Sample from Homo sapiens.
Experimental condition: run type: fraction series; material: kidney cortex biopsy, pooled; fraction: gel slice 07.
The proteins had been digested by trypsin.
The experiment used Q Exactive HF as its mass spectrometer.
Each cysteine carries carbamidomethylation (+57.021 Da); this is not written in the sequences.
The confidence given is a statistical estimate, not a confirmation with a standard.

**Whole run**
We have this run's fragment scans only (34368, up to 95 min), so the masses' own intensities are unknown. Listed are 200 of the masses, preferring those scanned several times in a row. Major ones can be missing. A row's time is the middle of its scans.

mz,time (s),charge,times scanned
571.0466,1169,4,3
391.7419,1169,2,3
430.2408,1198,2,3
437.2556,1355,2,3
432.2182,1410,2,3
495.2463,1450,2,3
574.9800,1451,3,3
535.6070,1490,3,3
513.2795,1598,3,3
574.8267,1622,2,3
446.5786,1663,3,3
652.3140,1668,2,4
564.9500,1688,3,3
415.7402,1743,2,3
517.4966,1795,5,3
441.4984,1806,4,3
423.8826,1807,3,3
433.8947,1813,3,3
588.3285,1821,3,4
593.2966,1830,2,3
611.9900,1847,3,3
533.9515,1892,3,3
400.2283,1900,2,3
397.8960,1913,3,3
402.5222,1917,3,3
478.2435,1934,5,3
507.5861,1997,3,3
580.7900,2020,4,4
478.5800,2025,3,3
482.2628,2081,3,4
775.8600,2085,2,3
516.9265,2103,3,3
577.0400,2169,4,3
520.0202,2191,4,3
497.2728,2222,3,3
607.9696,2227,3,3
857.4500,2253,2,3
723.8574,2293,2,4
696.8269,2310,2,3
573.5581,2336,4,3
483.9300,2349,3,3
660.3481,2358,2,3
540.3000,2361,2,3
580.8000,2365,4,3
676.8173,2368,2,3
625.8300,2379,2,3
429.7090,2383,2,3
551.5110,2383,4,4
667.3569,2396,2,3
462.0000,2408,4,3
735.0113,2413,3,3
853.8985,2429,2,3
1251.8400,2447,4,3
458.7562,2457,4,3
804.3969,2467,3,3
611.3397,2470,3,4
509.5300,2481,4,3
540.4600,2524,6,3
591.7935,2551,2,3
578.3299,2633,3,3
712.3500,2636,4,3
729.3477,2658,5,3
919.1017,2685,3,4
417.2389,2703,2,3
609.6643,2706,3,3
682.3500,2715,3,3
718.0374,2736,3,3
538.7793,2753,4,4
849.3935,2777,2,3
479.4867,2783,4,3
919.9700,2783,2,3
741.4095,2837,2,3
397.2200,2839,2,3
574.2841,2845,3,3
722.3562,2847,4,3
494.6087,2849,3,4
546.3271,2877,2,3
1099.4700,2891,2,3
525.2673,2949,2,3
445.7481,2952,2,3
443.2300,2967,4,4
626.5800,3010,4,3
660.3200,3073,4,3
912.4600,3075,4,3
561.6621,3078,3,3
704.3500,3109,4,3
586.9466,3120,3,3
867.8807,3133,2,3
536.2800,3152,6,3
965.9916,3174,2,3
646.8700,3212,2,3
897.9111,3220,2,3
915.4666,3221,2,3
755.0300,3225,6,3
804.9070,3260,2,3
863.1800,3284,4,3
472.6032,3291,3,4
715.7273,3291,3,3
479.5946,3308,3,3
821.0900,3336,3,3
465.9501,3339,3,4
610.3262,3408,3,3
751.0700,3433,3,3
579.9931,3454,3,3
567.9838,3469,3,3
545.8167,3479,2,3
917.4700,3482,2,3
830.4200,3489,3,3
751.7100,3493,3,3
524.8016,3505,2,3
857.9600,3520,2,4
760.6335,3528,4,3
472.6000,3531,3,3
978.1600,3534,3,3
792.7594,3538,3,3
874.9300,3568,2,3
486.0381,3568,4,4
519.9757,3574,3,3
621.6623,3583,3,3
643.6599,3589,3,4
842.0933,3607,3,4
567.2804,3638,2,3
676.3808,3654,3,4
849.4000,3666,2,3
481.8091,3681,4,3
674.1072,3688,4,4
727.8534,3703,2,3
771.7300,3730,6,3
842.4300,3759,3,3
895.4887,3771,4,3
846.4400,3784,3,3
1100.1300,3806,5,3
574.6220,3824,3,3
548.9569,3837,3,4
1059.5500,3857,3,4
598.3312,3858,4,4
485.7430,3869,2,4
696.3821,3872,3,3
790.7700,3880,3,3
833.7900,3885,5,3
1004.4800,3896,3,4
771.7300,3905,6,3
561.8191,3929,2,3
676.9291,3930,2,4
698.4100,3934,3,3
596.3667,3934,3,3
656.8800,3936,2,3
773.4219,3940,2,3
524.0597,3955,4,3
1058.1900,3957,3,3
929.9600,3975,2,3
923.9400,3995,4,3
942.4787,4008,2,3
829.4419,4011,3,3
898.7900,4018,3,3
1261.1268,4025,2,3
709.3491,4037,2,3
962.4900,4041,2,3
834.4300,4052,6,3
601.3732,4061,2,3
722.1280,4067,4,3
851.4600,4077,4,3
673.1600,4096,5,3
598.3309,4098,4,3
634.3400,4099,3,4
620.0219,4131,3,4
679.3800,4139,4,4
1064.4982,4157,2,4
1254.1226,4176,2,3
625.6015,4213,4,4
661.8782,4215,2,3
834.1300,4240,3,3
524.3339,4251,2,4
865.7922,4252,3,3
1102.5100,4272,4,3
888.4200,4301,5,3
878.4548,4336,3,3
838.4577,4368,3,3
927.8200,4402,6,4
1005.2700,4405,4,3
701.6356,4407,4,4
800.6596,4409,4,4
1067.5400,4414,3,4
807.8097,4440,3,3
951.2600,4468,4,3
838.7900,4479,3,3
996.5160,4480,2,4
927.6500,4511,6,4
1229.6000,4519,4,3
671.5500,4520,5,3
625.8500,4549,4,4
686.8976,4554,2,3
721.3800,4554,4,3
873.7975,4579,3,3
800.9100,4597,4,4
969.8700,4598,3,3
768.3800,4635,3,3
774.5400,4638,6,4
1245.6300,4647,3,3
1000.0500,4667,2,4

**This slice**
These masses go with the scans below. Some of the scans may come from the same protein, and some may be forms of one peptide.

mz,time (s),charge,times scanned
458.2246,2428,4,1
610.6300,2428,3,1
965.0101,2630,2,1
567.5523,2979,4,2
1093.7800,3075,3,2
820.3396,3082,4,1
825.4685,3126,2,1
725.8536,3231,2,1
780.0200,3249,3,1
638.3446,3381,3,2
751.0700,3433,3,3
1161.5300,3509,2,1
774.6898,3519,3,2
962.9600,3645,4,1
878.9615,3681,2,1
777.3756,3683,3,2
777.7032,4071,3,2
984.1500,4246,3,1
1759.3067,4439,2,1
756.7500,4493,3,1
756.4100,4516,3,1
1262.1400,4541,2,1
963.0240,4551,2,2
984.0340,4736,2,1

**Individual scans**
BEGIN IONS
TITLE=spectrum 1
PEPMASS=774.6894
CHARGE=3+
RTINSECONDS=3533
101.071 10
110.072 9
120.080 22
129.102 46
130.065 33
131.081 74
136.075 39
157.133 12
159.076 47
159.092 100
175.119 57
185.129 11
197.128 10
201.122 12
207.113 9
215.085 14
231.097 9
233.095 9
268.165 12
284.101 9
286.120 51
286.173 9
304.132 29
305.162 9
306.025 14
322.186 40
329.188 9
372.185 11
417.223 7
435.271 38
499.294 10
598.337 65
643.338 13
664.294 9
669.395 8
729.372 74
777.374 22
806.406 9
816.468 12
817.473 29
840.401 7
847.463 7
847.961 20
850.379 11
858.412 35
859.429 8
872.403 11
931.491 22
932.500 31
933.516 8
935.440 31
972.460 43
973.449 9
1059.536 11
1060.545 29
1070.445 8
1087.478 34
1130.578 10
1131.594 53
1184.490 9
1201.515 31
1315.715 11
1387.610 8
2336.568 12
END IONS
Ranking:
1. SALGDKAYEWNDNEMYLFR, probability 99%
Peak identities:
- 159.092: W immonium
- 131.081: a2+
- 729.372: y5+
- 598.337: y4+
- 175.119: y1+
- 159.076: b2+
- 972.460: y7+
- 322.186: y2+
- 136.075: Y immonium
- 435.271: y3+
- 858.412: y6+
- 1087.478: y8+
- 1201.515: y9+
- 935.440: b9+
- 120.080: F immonium
- 643.338: b7+
- 157.133: int AL-CO
- 372.185: int GDKA
- 185.129: int AL
- 806.406: b8+
- 1184.490: y9-NH3+
- 305.162: y2-NH3+
- 329.188: b4+
- 1070.445: y8-NH3+
- 1387.610: y10+
- 840.401: y6-H2O+

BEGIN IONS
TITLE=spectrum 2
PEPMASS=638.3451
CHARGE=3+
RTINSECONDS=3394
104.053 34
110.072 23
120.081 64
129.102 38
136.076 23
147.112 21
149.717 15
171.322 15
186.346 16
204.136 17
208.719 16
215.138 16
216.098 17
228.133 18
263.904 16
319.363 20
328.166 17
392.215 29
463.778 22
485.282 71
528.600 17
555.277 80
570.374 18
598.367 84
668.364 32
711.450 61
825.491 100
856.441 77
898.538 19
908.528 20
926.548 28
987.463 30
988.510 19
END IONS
Ranking:
1. RLNTILNTMSTIYSTGK, probability 99%
Peak identities:
- 825.491: b7+
- 598.367: b5+
- 555.277: y5+
- 856.441: y8+
- 485.282: b4+
- 711.450: b6+
- 129.102: y1-H2O+
- 104.053: M immonium
- 668.364: y6+
- 392.215: y4+
- 926.548: b8+
- 136.076: Y immonium
- 463.778: b8++
- 147.112: y1+
- 908.528: b8-H2O+
- 228.133: int LN
- 570.374: a5+
- 216.098: int NT
- 204.136: y2+
- 215.138: int TI

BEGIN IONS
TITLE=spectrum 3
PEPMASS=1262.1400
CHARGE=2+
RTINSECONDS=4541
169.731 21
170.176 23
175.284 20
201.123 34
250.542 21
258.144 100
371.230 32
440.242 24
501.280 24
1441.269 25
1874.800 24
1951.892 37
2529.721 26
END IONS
Ranking:
1. SIGLLSPDFQEDNETEINFLLK as its M+1 isotope, probability 50%
Peak identities:
- 258.144: b3+
- 1951.892: y16+
- 201.123: b2+
- 371.230: b4+

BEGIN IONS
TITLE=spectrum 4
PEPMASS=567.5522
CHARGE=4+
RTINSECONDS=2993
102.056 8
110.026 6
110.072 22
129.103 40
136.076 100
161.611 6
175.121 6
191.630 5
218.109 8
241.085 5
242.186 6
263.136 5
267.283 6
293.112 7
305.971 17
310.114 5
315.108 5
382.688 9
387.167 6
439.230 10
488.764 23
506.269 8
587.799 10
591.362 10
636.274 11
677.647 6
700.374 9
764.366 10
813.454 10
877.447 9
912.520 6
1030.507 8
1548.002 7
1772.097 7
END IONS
Ranking:
1. QLRPLYEEYVVLKNEM[Oxidation]AR, probability 90%
Peak identities:
- 136.076: Y immonium
- 488.764: y8++
- 636.274: y5+
- 813.454: y7-CH4SO+
- 439.230: y7++
- 587.799: b9-H2O++
- 764.366: y6+
- 591.362: b5-NH3+
- 382.688: y6++
- 700.374: y6-CH4SO+
- 877.447: y7+
- 506.269: b8-H2O++
- 102.056: E immonium
- 293.112: int YE
- 242.186: int LK
- 912.520: y8-CH4SO+
- 175.121: y1+
- 263.136: int YV

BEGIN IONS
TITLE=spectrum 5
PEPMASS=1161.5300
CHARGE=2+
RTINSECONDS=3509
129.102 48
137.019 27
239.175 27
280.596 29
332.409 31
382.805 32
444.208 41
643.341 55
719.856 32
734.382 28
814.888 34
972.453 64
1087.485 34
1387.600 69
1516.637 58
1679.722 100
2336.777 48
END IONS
Same neutral mass as scan 1, in a different charge state and at about the same time. Shared peaks include that scan's b7+, y7+, y8+ and y10+.
Ranking:
1. SALGDKAYEWNDNEMYLFR, probability 90%
Peak identities:
- 1679.722: y12+
- 1387.600: y10+
- 972.453: y7+
- 1516.637: y11+
- 643.341: b7+
- 444.208: b5+
- 1087.485: y8+

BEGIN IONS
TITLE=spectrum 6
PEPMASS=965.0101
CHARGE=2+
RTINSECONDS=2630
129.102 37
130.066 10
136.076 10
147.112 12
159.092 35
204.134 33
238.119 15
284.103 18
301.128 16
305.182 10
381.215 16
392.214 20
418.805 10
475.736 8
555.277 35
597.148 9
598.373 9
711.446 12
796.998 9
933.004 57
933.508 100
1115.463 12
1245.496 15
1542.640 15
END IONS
Relative to scan 2, this peptide measures about 15.99 Da heavier. Shared peaks include that scan's b5+, b6+, y1+, y2+, y4+ and y5+.
Ranking:
1. RLNTILNTM[Oxidation]STIYSTGK, probability 90%
Peak identities:
- 933.508: precursor-CH4SO++ iso1
- 933.004: precursor-CH4SO++
- 129.102: y1-H2O+
- 555.277: y5+
- 204.134: y2+
- 392.214: y4+
- 147.112: y1+
- 711.446: b6+
- 136.076: Y immonium
- 305.182: y3+
- 598.373: b5+

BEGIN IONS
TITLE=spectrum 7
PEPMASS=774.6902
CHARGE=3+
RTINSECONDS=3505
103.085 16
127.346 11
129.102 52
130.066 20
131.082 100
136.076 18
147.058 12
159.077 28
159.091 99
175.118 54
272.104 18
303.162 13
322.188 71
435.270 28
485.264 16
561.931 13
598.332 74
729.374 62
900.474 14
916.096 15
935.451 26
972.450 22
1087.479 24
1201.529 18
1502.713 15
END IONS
The same precursor as scan 1 and at about the same time. The peaks in common include scan 1's y1+, y2+, y3+, y4+, y5+, y7+, y8+ and y9+.
Ranking:
1. SALGDKAYEWNDNEMYLFR, probability 99%
Peak identities:
- 131.082: a2+
- 159.091: W immonium
- 598.332: y4+
- 322.188: y2+
- 729.374: y5+
- 175.118: y1+
- 435.270: y3+
- 159.077: b2+
- 935.451: b9+
- 1087.479: y8+
- 972.450: y7+
- 136.076: Y immonium
- 1201.529: y9+

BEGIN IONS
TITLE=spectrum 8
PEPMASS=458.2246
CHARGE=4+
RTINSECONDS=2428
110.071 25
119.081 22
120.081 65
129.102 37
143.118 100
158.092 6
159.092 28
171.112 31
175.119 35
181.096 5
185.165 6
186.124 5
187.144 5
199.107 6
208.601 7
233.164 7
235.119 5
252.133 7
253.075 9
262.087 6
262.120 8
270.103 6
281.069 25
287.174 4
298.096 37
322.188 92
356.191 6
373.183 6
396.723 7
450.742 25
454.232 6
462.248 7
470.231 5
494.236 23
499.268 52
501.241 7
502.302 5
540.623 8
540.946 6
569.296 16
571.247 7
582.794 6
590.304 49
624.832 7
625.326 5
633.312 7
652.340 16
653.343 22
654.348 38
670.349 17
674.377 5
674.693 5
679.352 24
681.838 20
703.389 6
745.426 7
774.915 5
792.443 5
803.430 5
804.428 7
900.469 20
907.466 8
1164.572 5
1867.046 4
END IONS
Ranking:
1. AVCHPTAWDLGKGDFR, probability 99%
Peak identities:
- 143.118: a2+
- 322.188: y2+
- 120.081: F immonium
- 298.096: int CH
- 175.119: y1+
- 171.112: b2+
- 159.092: W immonium
- 110.071: H immonium
- 679.352: y6+
- 494.236: y4+
- 681.838: y12++
- 907.466: y8+
- 396.723: y7++
- 633.312: y11++
- 571.247: int PTAWD
- 454.232: y8++
- 582.794: y10++
- 199.107: int PT
- 158.092: y1-NH3+
- 270.103: int CH-CO
- 1164.572: y10+
- 186.124: int GK
- 792.443: y7+
- 235.119: int HP
- 181.096: int PT-H2O

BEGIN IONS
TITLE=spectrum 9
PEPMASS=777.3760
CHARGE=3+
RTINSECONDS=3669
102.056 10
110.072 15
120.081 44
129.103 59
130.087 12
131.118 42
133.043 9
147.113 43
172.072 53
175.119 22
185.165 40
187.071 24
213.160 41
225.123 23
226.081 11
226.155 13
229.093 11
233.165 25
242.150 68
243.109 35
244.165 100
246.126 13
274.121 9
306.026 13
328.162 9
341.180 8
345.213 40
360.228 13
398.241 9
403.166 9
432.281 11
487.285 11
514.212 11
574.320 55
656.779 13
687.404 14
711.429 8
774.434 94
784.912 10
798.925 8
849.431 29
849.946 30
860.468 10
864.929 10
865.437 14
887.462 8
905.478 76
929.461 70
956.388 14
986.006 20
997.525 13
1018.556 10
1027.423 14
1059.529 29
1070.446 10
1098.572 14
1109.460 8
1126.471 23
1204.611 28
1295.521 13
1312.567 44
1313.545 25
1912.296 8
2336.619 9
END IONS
Ranking:
1. NGANEGFHEAVGEIMSLSAATPK, probability 98%
Peak identities:
- 244.165: y2+
- 774.434: y8+
- 905.478: y9+
- 129.103: y1-H2O+
- 574.320: y6+
- 172.072: b2+
- 1312.567: b13+
- 120.081: F immonium
- 147.113: y1+
- 345.213: y3+
- 243.109: b3+
- 1204.611: y12+
- 187.071: int EG
- 110.072: H immonium
- 687.404: y7+
- 1027.423: b10+
- 956.388: b9+
- 656.779: b13++
- 226.155: y2-H2O+
- 1295.521: b13-NH3+
- 130.087: y1-NH3+
- 487.285: y5+
- 514.212: b10++
- 226.081: b3-NH3+
- 102.056: E immonium
- 1018.556: y10+
- 398.241: y4-H2O+
- 341.180: int AATP
- 1109.460: b11-NH3+
- 887.462: y9-H2O+

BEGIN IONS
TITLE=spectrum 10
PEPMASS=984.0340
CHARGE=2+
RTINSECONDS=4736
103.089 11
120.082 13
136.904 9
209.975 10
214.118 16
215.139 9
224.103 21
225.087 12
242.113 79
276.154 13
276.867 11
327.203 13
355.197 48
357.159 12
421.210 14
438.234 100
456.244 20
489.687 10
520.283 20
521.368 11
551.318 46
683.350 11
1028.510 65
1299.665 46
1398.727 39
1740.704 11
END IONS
Ranking:
1. [Acetyl]-QALTIVGTLPFTYMLEK, probability 90%
Peak identities:
- 438.234: b4-H2O+
- 242.113: b2+
- 1028.510: y8+
- 355.197: b3+
- 551.318: b5-H2O+
- 1299.665: y11+
- 1398.727: y12+
- 224.103: b2-H2O+
- 456.244: b4+
- 520.283: y4+
- 214.118: a2+
- 120.082: F immonium
- 327.203: a3+
- 276.154: y2+
- 225.087: b2-NH3+
- 215.139: int LT

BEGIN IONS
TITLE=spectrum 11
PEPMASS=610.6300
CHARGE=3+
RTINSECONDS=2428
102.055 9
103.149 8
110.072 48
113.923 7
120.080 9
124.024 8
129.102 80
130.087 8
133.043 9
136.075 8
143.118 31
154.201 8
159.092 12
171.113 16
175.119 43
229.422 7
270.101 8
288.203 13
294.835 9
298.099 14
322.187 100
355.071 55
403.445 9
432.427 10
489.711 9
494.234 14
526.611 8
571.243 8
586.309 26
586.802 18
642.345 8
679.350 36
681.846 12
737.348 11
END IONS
Same neutral mass as scan 8, at another charge and at about the same time. Recurring here: scan 8's b2+, y1+, y2+, y4+, y6+ and y12++.
Ranking:
1. AVCHPTAWDLGKGDFR, probability 90%
Peak identities:
- 322.187: y2+
- 110.072: H immonium
- 175.119: y1+
- 679.350: y6+
- 143.118: a2+
- 171.113: b2+
- 298.099: int CH
- 494.234: y4+
- 681.846: y12++
- 159.092: W immonium
- 737.348: b7+
- 120.080: F immonium
- 133.043: C(cam) immonium
- 270.101: int CH-CO

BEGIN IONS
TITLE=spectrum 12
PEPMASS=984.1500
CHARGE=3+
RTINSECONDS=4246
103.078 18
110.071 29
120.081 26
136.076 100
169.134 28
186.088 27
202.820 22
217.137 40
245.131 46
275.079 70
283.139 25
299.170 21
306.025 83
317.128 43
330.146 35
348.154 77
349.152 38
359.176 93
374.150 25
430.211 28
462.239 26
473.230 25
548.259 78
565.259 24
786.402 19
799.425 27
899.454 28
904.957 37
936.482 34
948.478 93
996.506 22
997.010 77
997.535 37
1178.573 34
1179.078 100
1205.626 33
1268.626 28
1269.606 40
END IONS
Ranking:
1. LMNAYPSYISPIGCLPAHLLGDM[Oxidation]WGR as its M+2 isotope, probability 80%
2. LMNAYPSYISPIGCLPAHLLGDMW[Oxidation]GR as its M+2 isotope, probability 5%
The site of the modification is ambiguous.
Peak identities for the first candidate:
- 1179.078: y21++ iso1
- 136.076: Y immonium
- 948.478: y17++
- 359.176: b3+
- 997.010: y18-NH3++ iso1
- 348.154: int YPS
- 245.131: b2+
- 317.128: int MNA
- 217.137: a2+
- 349.152: int NAY
- 904.957: y16++
- 330.146: int YPS-H2O
- 1178.573: y21++
- 110.071: H immonium
- 430.211: b4+
- 1268.626: y11+
- 473.230: y8-H2O++
- 565.259: y4+
- 996.506: y18-NH3++

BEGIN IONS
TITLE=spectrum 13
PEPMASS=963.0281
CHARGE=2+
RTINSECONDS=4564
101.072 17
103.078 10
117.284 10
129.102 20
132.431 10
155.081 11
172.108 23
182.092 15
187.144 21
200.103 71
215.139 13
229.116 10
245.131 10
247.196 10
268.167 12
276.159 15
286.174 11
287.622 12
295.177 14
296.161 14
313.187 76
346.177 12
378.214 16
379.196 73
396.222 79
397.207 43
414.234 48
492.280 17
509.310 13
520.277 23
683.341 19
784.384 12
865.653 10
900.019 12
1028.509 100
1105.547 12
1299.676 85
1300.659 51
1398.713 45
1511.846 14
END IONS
Relative to scan 10, the neutral mass is about 42.01 Da lighter. The peaks in common include scan 10's y2+, y4+, y8+, y11+ and y12+. Moved by the same mass: that scan's b2+ to 200.103, b3+ to 313.187, b4+ to 414.234.
Ranking:
1. QALTIVGTLPFTYMLEK, probability 99%
Peak identities:
- 1028.509: y8+
- 1299.676: y11+
- 396.222: b4-H2O+
- 313.187: b3+
- 200.103: b2+
- 414.234: b4+
- 1398.713: y12+
- 397.207: b4-NH3+
- 172.108: a2+
- 520.277: y4+
- 187.144: int LT-CO
- 129.102: y1-H2O+
- 683.341: y5+
- 101.072: a1+
- 182.092: b2-H2O+
- 276.159: y2+
- 1511.846: y13+
- 296.161: b3-NH3+
- 295.177: b3-H2O+
- 509.310: b5-H2O+
- 215.139: int LT
- 784.384: y6+
- 268.167: int ALT-H2O
- 346.177: int PFT
- 286.174: int ALT
- 245.131: int ML

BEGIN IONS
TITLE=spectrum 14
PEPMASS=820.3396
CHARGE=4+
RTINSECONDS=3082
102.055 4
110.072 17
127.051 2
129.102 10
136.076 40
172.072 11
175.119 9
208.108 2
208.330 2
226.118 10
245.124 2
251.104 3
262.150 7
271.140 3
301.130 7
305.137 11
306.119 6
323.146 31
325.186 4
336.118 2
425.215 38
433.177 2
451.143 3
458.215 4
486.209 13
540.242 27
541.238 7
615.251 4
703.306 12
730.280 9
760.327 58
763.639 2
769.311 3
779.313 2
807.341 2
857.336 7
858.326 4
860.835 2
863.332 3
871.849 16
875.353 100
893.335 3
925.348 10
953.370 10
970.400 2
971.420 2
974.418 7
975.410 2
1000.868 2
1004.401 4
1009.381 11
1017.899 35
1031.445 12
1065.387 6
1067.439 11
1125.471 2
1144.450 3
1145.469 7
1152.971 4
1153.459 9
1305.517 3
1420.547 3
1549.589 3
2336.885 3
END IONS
Ranking:
1. ANHYEDYGDYWRGDYEVNGVDGYDYSR, probability 99%
Peak identities:
- 875.353: y7+
- 760.327: y6+
- 136.076: Y immonium
- 425.215: y3+
- 1017.899: b16++
- 323.146: b3+
- 540.242: y4+
- 110.072: H immonium
- 871.849: b14++
- 486.209: b4+
- 703.306: y5+
- 1031.445: y9+
- 1009.381: b16-NH3++
- 172.072: int NG
- 305.137: b3-H2O+
- 1067.439: b17++
- 953.370: b15++
- 730.280: b6+
- 175.119: y1+
- 1145.469: y10+
- 857.336: y7-H2O+
- 301.130: int HY
- 974.418: y8+
- 262.150: y2+
- 1065.387: b9+
- 306.119: b3-NH3+
- 1152.971: b19++
- 102.055: E immonium
- 615.251: b5+
- 458.215: a4+
- 858.326: y7-NH3+
- 271.140: int VNG
- 251.104: int YS
- 1144.450: b19-NH3++
- 893.335: b7+
- 863.332: b14-NH3++
- 451.143: int DYGD
- 245.124: y2-NH3+
- 336.118: int DYG

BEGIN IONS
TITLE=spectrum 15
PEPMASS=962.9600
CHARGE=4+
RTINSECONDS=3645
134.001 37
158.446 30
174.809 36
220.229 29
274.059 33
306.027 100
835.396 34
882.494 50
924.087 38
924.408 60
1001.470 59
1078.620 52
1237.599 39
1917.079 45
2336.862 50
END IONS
Ranking:
1. REIVGVVEPVPHDETYCDPASLFHVSNDYSFIR as its M+1 isotope, probability 60%
Peak identities:
- 1001.470: y8+
- 1078.620: b10+
- 882.494: b8+
- 1237.599: y10+
- 924.087: y23+++

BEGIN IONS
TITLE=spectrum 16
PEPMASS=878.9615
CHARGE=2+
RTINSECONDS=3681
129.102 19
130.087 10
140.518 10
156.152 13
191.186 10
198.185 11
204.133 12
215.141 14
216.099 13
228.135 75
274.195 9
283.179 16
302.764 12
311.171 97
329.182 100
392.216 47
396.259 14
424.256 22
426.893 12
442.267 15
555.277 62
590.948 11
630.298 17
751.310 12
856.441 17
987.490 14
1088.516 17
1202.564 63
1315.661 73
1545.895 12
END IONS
Compared with scan 2, this peptide measures about 156.11 Da lighter. Shared peaks include scan 2's y2+, y4+, y5+ and y8+. Shifted by that mass: scan 2's b4+ to 329.182 (b3+ here), b5+ to 442.267 (b4+ here).
Ranking:
1. LNTILNTMSTIYSTGK, probability 99%
Peak identities:
- 329.182: b3+
- 311.171: b3-H2O+
- 228.135: b2+
- 1315.661: y12+
- 1202.564: y11+
- 555.277: y5+
- 392.216: y4+
- 424.256: b4-H2O+
- 129.102: y1-H2O+
- 856.441: y8+
- 1088.516: y10+
- 442.267: b4+
- 215.141: int TI
- 987.490: y9+
- 216.099: int NT
- 204.133: y2+
- 130.087: y1-NH3+

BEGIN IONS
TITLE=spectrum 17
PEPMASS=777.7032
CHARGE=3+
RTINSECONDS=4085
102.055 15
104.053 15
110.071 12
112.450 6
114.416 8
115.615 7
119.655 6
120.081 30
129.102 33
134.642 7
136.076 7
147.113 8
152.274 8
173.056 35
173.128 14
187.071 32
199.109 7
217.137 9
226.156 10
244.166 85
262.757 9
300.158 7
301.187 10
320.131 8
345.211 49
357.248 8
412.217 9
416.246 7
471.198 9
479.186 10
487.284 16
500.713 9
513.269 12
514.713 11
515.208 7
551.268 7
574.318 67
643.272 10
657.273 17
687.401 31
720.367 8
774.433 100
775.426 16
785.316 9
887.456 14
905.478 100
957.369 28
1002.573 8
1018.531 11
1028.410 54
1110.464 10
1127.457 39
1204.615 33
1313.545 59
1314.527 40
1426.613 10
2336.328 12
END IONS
Relative to scan 9, this peptide measures about 0.98 Da heavier. The peaks in common include that scan's y2+, y3+, y5+, y6+, y7+, y8+, y9+ and y12+. Shifted by that mass, divided by the ion's charge: that scan's b2+ to 173.056, b9+ to 957.369, b10+ to 1028.410, b10++ to 514.713, b13+ to 1313.545.
Ranking:
1. N[Deamidated]GANEGFHEAVGEIMSLSAATPK, probability 95%
Peak identities:
- 774.433: y8+
- 905.478: y9+
- 244.166: y2+
- 574.318: y6+
- 1313.545: b13+
- 1028.410: b10+
- 345.211: y3+
- 1127.457: b11+
- 173.056: b2+
- 129.102: y1-H2O+
- 1204.615: y12+
- 187.071: int EG
- 687.401: y7+
- 120.081: F immonium
- 957.369: b9+
- 657.273: b13++
- 487.284: y5+
- 102.055: E immonium
- 104.053: M immonium
- 887.456: y9-H2O+
- 110.071: H immonium
- 514.713: b10++
- 479.186: b9++
- 1426.613: b14+
- 226.156: y2-H2O+
- 1110.464: b11-NH3+
- 471.198: int EGFH
- 147.113: y1+
- 416.246: y4+
- 199.109: int TP

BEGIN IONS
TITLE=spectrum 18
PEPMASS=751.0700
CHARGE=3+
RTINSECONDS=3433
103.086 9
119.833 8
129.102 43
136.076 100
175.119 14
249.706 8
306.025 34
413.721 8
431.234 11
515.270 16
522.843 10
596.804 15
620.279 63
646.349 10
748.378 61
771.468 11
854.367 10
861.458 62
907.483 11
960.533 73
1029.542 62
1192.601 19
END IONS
Relative to scan 4, this peptide measures about 15.99 Da lighter. Shared peaks include that scan's y1+. Moved by the same mass, divided by the ion's charge: scan 4's y5+ to 620.279, y6+ to 748.378, y7+ to 861.458, y7++ to 431.234.
Ranking:
1. QLRPLYEEYVVLKNEMAR, probability 90%
Peak identities:
- 136.076: Y immonium
- 960.533: y8+
- 620.279: y5+
- 861.458: y7+
- 1029.542: b8+
- 748.378: y6+
- 1192.601: b9+
- 515.270: b8++
- 596.804: b9++
- 175.119: y1+
- 431.234: y7++
- 646.349: b10++

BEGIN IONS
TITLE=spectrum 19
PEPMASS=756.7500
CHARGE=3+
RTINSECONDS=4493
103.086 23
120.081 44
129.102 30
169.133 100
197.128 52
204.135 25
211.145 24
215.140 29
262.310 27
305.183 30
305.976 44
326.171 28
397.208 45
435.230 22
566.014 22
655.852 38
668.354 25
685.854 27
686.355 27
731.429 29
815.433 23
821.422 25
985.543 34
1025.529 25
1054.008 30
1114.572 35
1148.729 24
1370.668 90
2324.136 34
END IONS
Ranking:
1. QALTIVGTLPFTYMLEKWR as its M+1 isotope, probability 60%
Peak identities:
- 1370.668: y10+
- 397.208: b4-NH3+
- 120.081: F immonium
- 731.429: y5+
- 686.355: y10++ iso1
- 685.854: y10++
- 821.422: y13++
- 1025.529: y7+

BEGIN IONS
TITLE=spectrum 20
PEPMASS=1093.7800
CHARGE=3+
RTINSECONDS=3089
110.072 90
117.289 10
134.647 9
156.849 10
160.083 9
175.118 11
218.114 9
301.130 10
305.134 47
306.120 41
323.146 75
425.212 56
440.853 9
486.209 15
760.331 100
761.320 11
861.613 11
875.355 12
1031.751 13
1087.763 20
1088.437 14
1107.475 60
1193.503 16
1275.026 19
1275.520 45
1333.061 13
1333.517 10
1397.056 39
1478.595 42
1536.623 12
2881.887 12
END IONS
Ranking:
1. ANHYEDYGDYWRGDYEVNGVDGYDYSR as its M+1 isotope, probability 90%
Peak identities:
- 760.331: y6+
- 110.072: H immonium
- 323.146: b3+
- 1107.475: y18++
- 425.212: y3+
- 305.134: b3-H2O+
- 1275.520: y21++ iso1
- 1478.595: y24++
- 306.120: b3-NH3+
- 1397.056: y23++
- 1087.763: precursor-NH3+++
- 1275.026: y21++
- 1193.503: y20++
- 486.209: b4+
- 1031.751: y25+++
- 875.355: y7+
- 175.118: y1+
- 301.130: int HY

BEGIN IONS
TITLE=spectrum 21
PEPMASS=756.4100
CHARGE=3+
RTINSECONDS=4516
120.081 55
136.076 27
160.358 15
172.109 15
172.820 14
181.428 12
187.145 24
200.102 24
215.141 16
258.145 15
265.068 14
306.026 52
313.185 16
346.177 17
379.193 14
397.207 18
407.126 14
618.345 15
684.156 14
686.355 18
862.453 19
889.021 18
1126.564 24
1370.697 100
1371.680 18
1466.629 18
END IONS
Against scan 13, the neutral mass is about 342.17 Da heavier. The peaks in common include scan 13's b2+ and b3+. Shifted by that mass: that scan's y4+ to 862.453 (y6+ here), y6+ to 1126.564 (y8+ here), y8+ to 1370.697 (y10+ here).
Ranking:
1. QALTIVGTLPFTYMLEKWR, probability 90%
Peak identities:
- 1370.697: y10+
- 120.081: F immonium
- 136.076: Y immonium
- 1126.564: y8+
- 200.102: b2+
- 862.453: y6+
- 397.207: b4-NH3+
- 346.177: int PFT
- 313.185: b3+
- 618.345: y4+
- 258.145: int EK
- 172.109: a2+

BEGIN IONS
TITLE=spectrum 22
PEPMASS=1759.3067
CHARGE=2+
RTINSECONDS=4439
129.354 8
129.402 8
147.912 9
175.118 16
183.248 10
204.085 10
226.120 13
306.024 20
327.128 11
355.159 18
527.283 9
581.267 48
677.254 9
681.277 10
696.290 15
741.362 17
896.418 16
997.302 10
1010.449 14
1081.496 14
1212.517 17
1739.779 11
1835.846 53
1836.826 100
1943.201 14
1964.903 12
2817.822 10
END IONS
Ranking:
1. VCNPDNPQECLLLEPGLNEIMANSLDYNER, probability 90%
Peak identities:
- 1836.826: b16+
- 1835.846: y16+
- 581.267: y4+
- 355.159: int PQE
- 1212.517: y10+
- 741.362: int PQECLL
- 175.118: y1+
- 896.418: y7+
- 696.290: y5+
- 1010.449: y8+
- 1081.496: y9+
- 226.120: int PQ
- 1964.903: y17+
- 327.128: int NPD
- 681.277: int PDNPQE

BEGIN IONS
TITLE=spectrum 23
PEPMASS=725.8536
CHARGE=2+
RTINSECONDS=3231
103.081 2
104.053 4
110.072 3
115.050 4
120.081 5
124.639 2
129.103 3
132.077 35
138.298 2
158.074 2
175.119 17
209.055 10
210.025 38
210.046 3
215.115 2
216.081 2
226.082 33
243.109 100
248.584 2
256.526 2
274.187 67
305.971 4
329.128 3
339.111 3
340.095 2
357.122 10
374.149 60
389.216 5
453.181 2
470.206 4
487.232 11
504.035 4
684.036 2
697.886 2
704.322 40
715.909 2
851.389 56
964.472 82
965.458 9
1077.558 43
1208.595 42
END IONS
Ranking:
1. NQMILFGEEDVR, probability 99%
Peak identities:
- 243.109: b2+
- 964.472: y8+
- 274.187: y2+
- 374.149: b3+
- 851.389: y7+
- 1077.558: y9+
- 1208.595: y10+
- 704.322: y6+
- 226.082: b2-NH3+
- 175.119: y1+
- 487.232: b4+
- 357.122: b3-NH3+
- 389.216: y3+
- 120.081: F immonium
- 104.053: M immonium
- 470.206: b4-NH3+
- 215.115: a2+

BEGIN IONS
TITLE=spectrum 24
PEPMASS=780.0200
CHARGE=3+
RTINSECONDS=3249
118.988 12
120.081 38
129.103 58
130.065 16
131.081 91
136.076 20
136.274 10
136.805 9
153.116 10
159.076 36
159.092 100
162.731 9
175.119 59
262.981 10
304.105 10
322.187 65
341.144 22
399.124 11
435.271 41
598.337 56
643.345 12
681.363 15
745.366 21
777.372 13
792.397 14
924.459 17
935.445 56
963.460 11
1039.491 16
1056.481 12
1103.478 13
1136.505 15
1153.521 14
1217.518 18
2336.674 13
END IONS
Against scan 7, this peptide measures about 15.99 Da heavier. Recurring here: scan 7's b2+, b9+, y1+, y2+, y3+ and y4+. Shifted by that mass: scan 7's y5+ to 745.366, y8+ to 1103.478, y9+ to 1217.518.
Ranking:
1. SALGDKAYEWNDNEM[Oxidation]YLFR, probability 99%
Peak identities:
- 159.092: W immonium
- 131.081: a2+
- 322.187: y2+
- 175.119: y1+
- 935.445: b9+
- 598.337: y4+
- 435.271: y3+
- 120.081: F immonium
- 159.076: b2+
- 745.366: y5+
- 136.076: Y immonium
- 1217.518: y9+
- 924.459: y7-CH4SO+
- 1153.521: y9-CH4SO+
- 1103.478: y8+
- 643.345: b7+

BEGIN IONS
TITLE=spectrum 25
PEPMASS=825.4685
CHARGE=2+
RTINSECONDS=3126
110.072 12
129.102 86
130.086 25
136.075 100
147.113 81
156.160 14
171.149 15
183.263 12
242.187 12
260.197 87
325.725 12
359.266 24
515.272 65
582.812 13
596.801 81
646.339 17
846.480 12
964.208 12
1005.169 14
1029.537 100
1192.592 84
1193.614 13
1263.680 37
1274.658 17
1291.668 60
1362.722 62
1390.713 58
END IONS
Relative to scan 18, this peptide measures about 601.27 Da lighter. Recurring here: that scan's b8+, b8++, b9+, b9++ and b10++. Moved by the same mass: scan 18's y6+ to 147.113 (y1+ here), y7+ to 260.197 (y2+ here), y8+ to 359.266 (y3+ here).
Ranking:
1. QLRPLYEEYVVLK, probability 90%
Peak identities:
- 1029.537: b8+
- 136.075: Y immonium
- 260.197: y2+
- 129.102: y1-H2O+
- 1192.592: b9+
- 147.113: y1+
- 596.801: b9++
- 515.272: b8++
- 1291.668: b10+
- 1263.680: a10+
- 130.086: y1-NH3+
- 359.266: y3+
- 1274.658: b10-NH3+
- 646.339: b10++
- 242.187: y2-H2O+

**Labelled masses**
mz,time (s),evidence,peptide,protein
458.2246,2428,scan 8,AVCHPTAWDLGKGDFR,ACE2
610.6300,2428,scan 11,AVCHPTAWDLGKGDFR,ACE2
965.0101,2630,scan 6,RLNTILNTM[Oxidation]STIYSTGK,ACE2
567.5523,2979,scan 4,QLRPLYEEYVVLKNEM[Oxidation]AR,ACE2
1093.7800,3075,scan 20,ANHYEDYGDYWRGDYEVNGVDGYDYSR as its M+1 isotope,ACE2
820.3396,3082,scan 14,ANHYEDYGDYWRGDYEVNGVDGYDYSR,ACE2
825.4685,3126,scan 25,QLRPLYEEYVVLK,ACE2
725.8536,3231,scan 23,NQMILFGEEDVR,ACE2
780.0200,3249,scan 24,SALGDKAYEWNDNEM[Oxidation]YLFR,ACE2
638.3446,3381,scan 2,RLNTILNTMSTIYSTGK,ACE2
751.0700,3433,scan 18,QLRPLYEEYVVLKNEMAR,ACE2
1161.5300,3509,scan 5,SALGDKAYEWNDNEMYLFR,ACE2
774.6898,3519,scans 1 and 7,SALGDKAYEWNDNEMYLFR,ACE2
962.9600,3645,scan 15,REIVGVVEPVPHDETYCDPASLFHVSNDYSFIR as its M+1 isotope (uncertain),"ACE2, if the peptide is right"
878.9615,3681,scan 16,LNTILNTMSTIYSTGK,ACE2
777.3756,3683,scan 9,NGANEGFHEAVGEIMSLSAATPK,ACE2
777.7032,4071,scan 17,N[Deamidated]GANEGFHEAVGEIMSLSAATPK,ACE2
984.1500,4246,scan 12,LMNAYPSYISPIGCLPAHLLGDM[Oxidation]WGR as its M+2 isotope (site uncertain),ACE2
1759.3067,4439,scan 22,VCNPDNPQECLLLEPGLNEIMANSLDYNER,ACE2
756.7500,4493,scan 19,QALTIVGTLPFTYMLEKWR as its M+1 isotope (uncertain),"ACE2, if the peptide is right"
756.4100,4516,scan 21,QALTIVGTLPFTYMLEKWR,ACE2
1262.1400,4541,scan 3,SIGLLSPDFQEDNETEINFLLK as its M+1 isotope (uncertain),"ACE2, if the peptide is right"
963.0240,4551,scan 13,QALTIVGTLPFTYMLEK,ACE2
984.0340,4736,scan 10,[Acetyl]-QALTIVGTLPFTYMLEK,ACE2

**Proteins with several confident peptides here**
- Scans 1, 2, 4, 5, 6, 7, 8, 9, 10, 11, 12, 13, 14, 16, 17, 18, 20, 21, 22, 23, 24 and 25: 13 peptides of Angiotensin-converting enzyme 2 (ACE2, Q9BYF1). These scans cover residues 115-161, 175-219, 248-273, 342-357, 394-416, 442-460, 626-644 and 660-671 of its 805 residues. Scans 3, 15 and 19 may belong here too.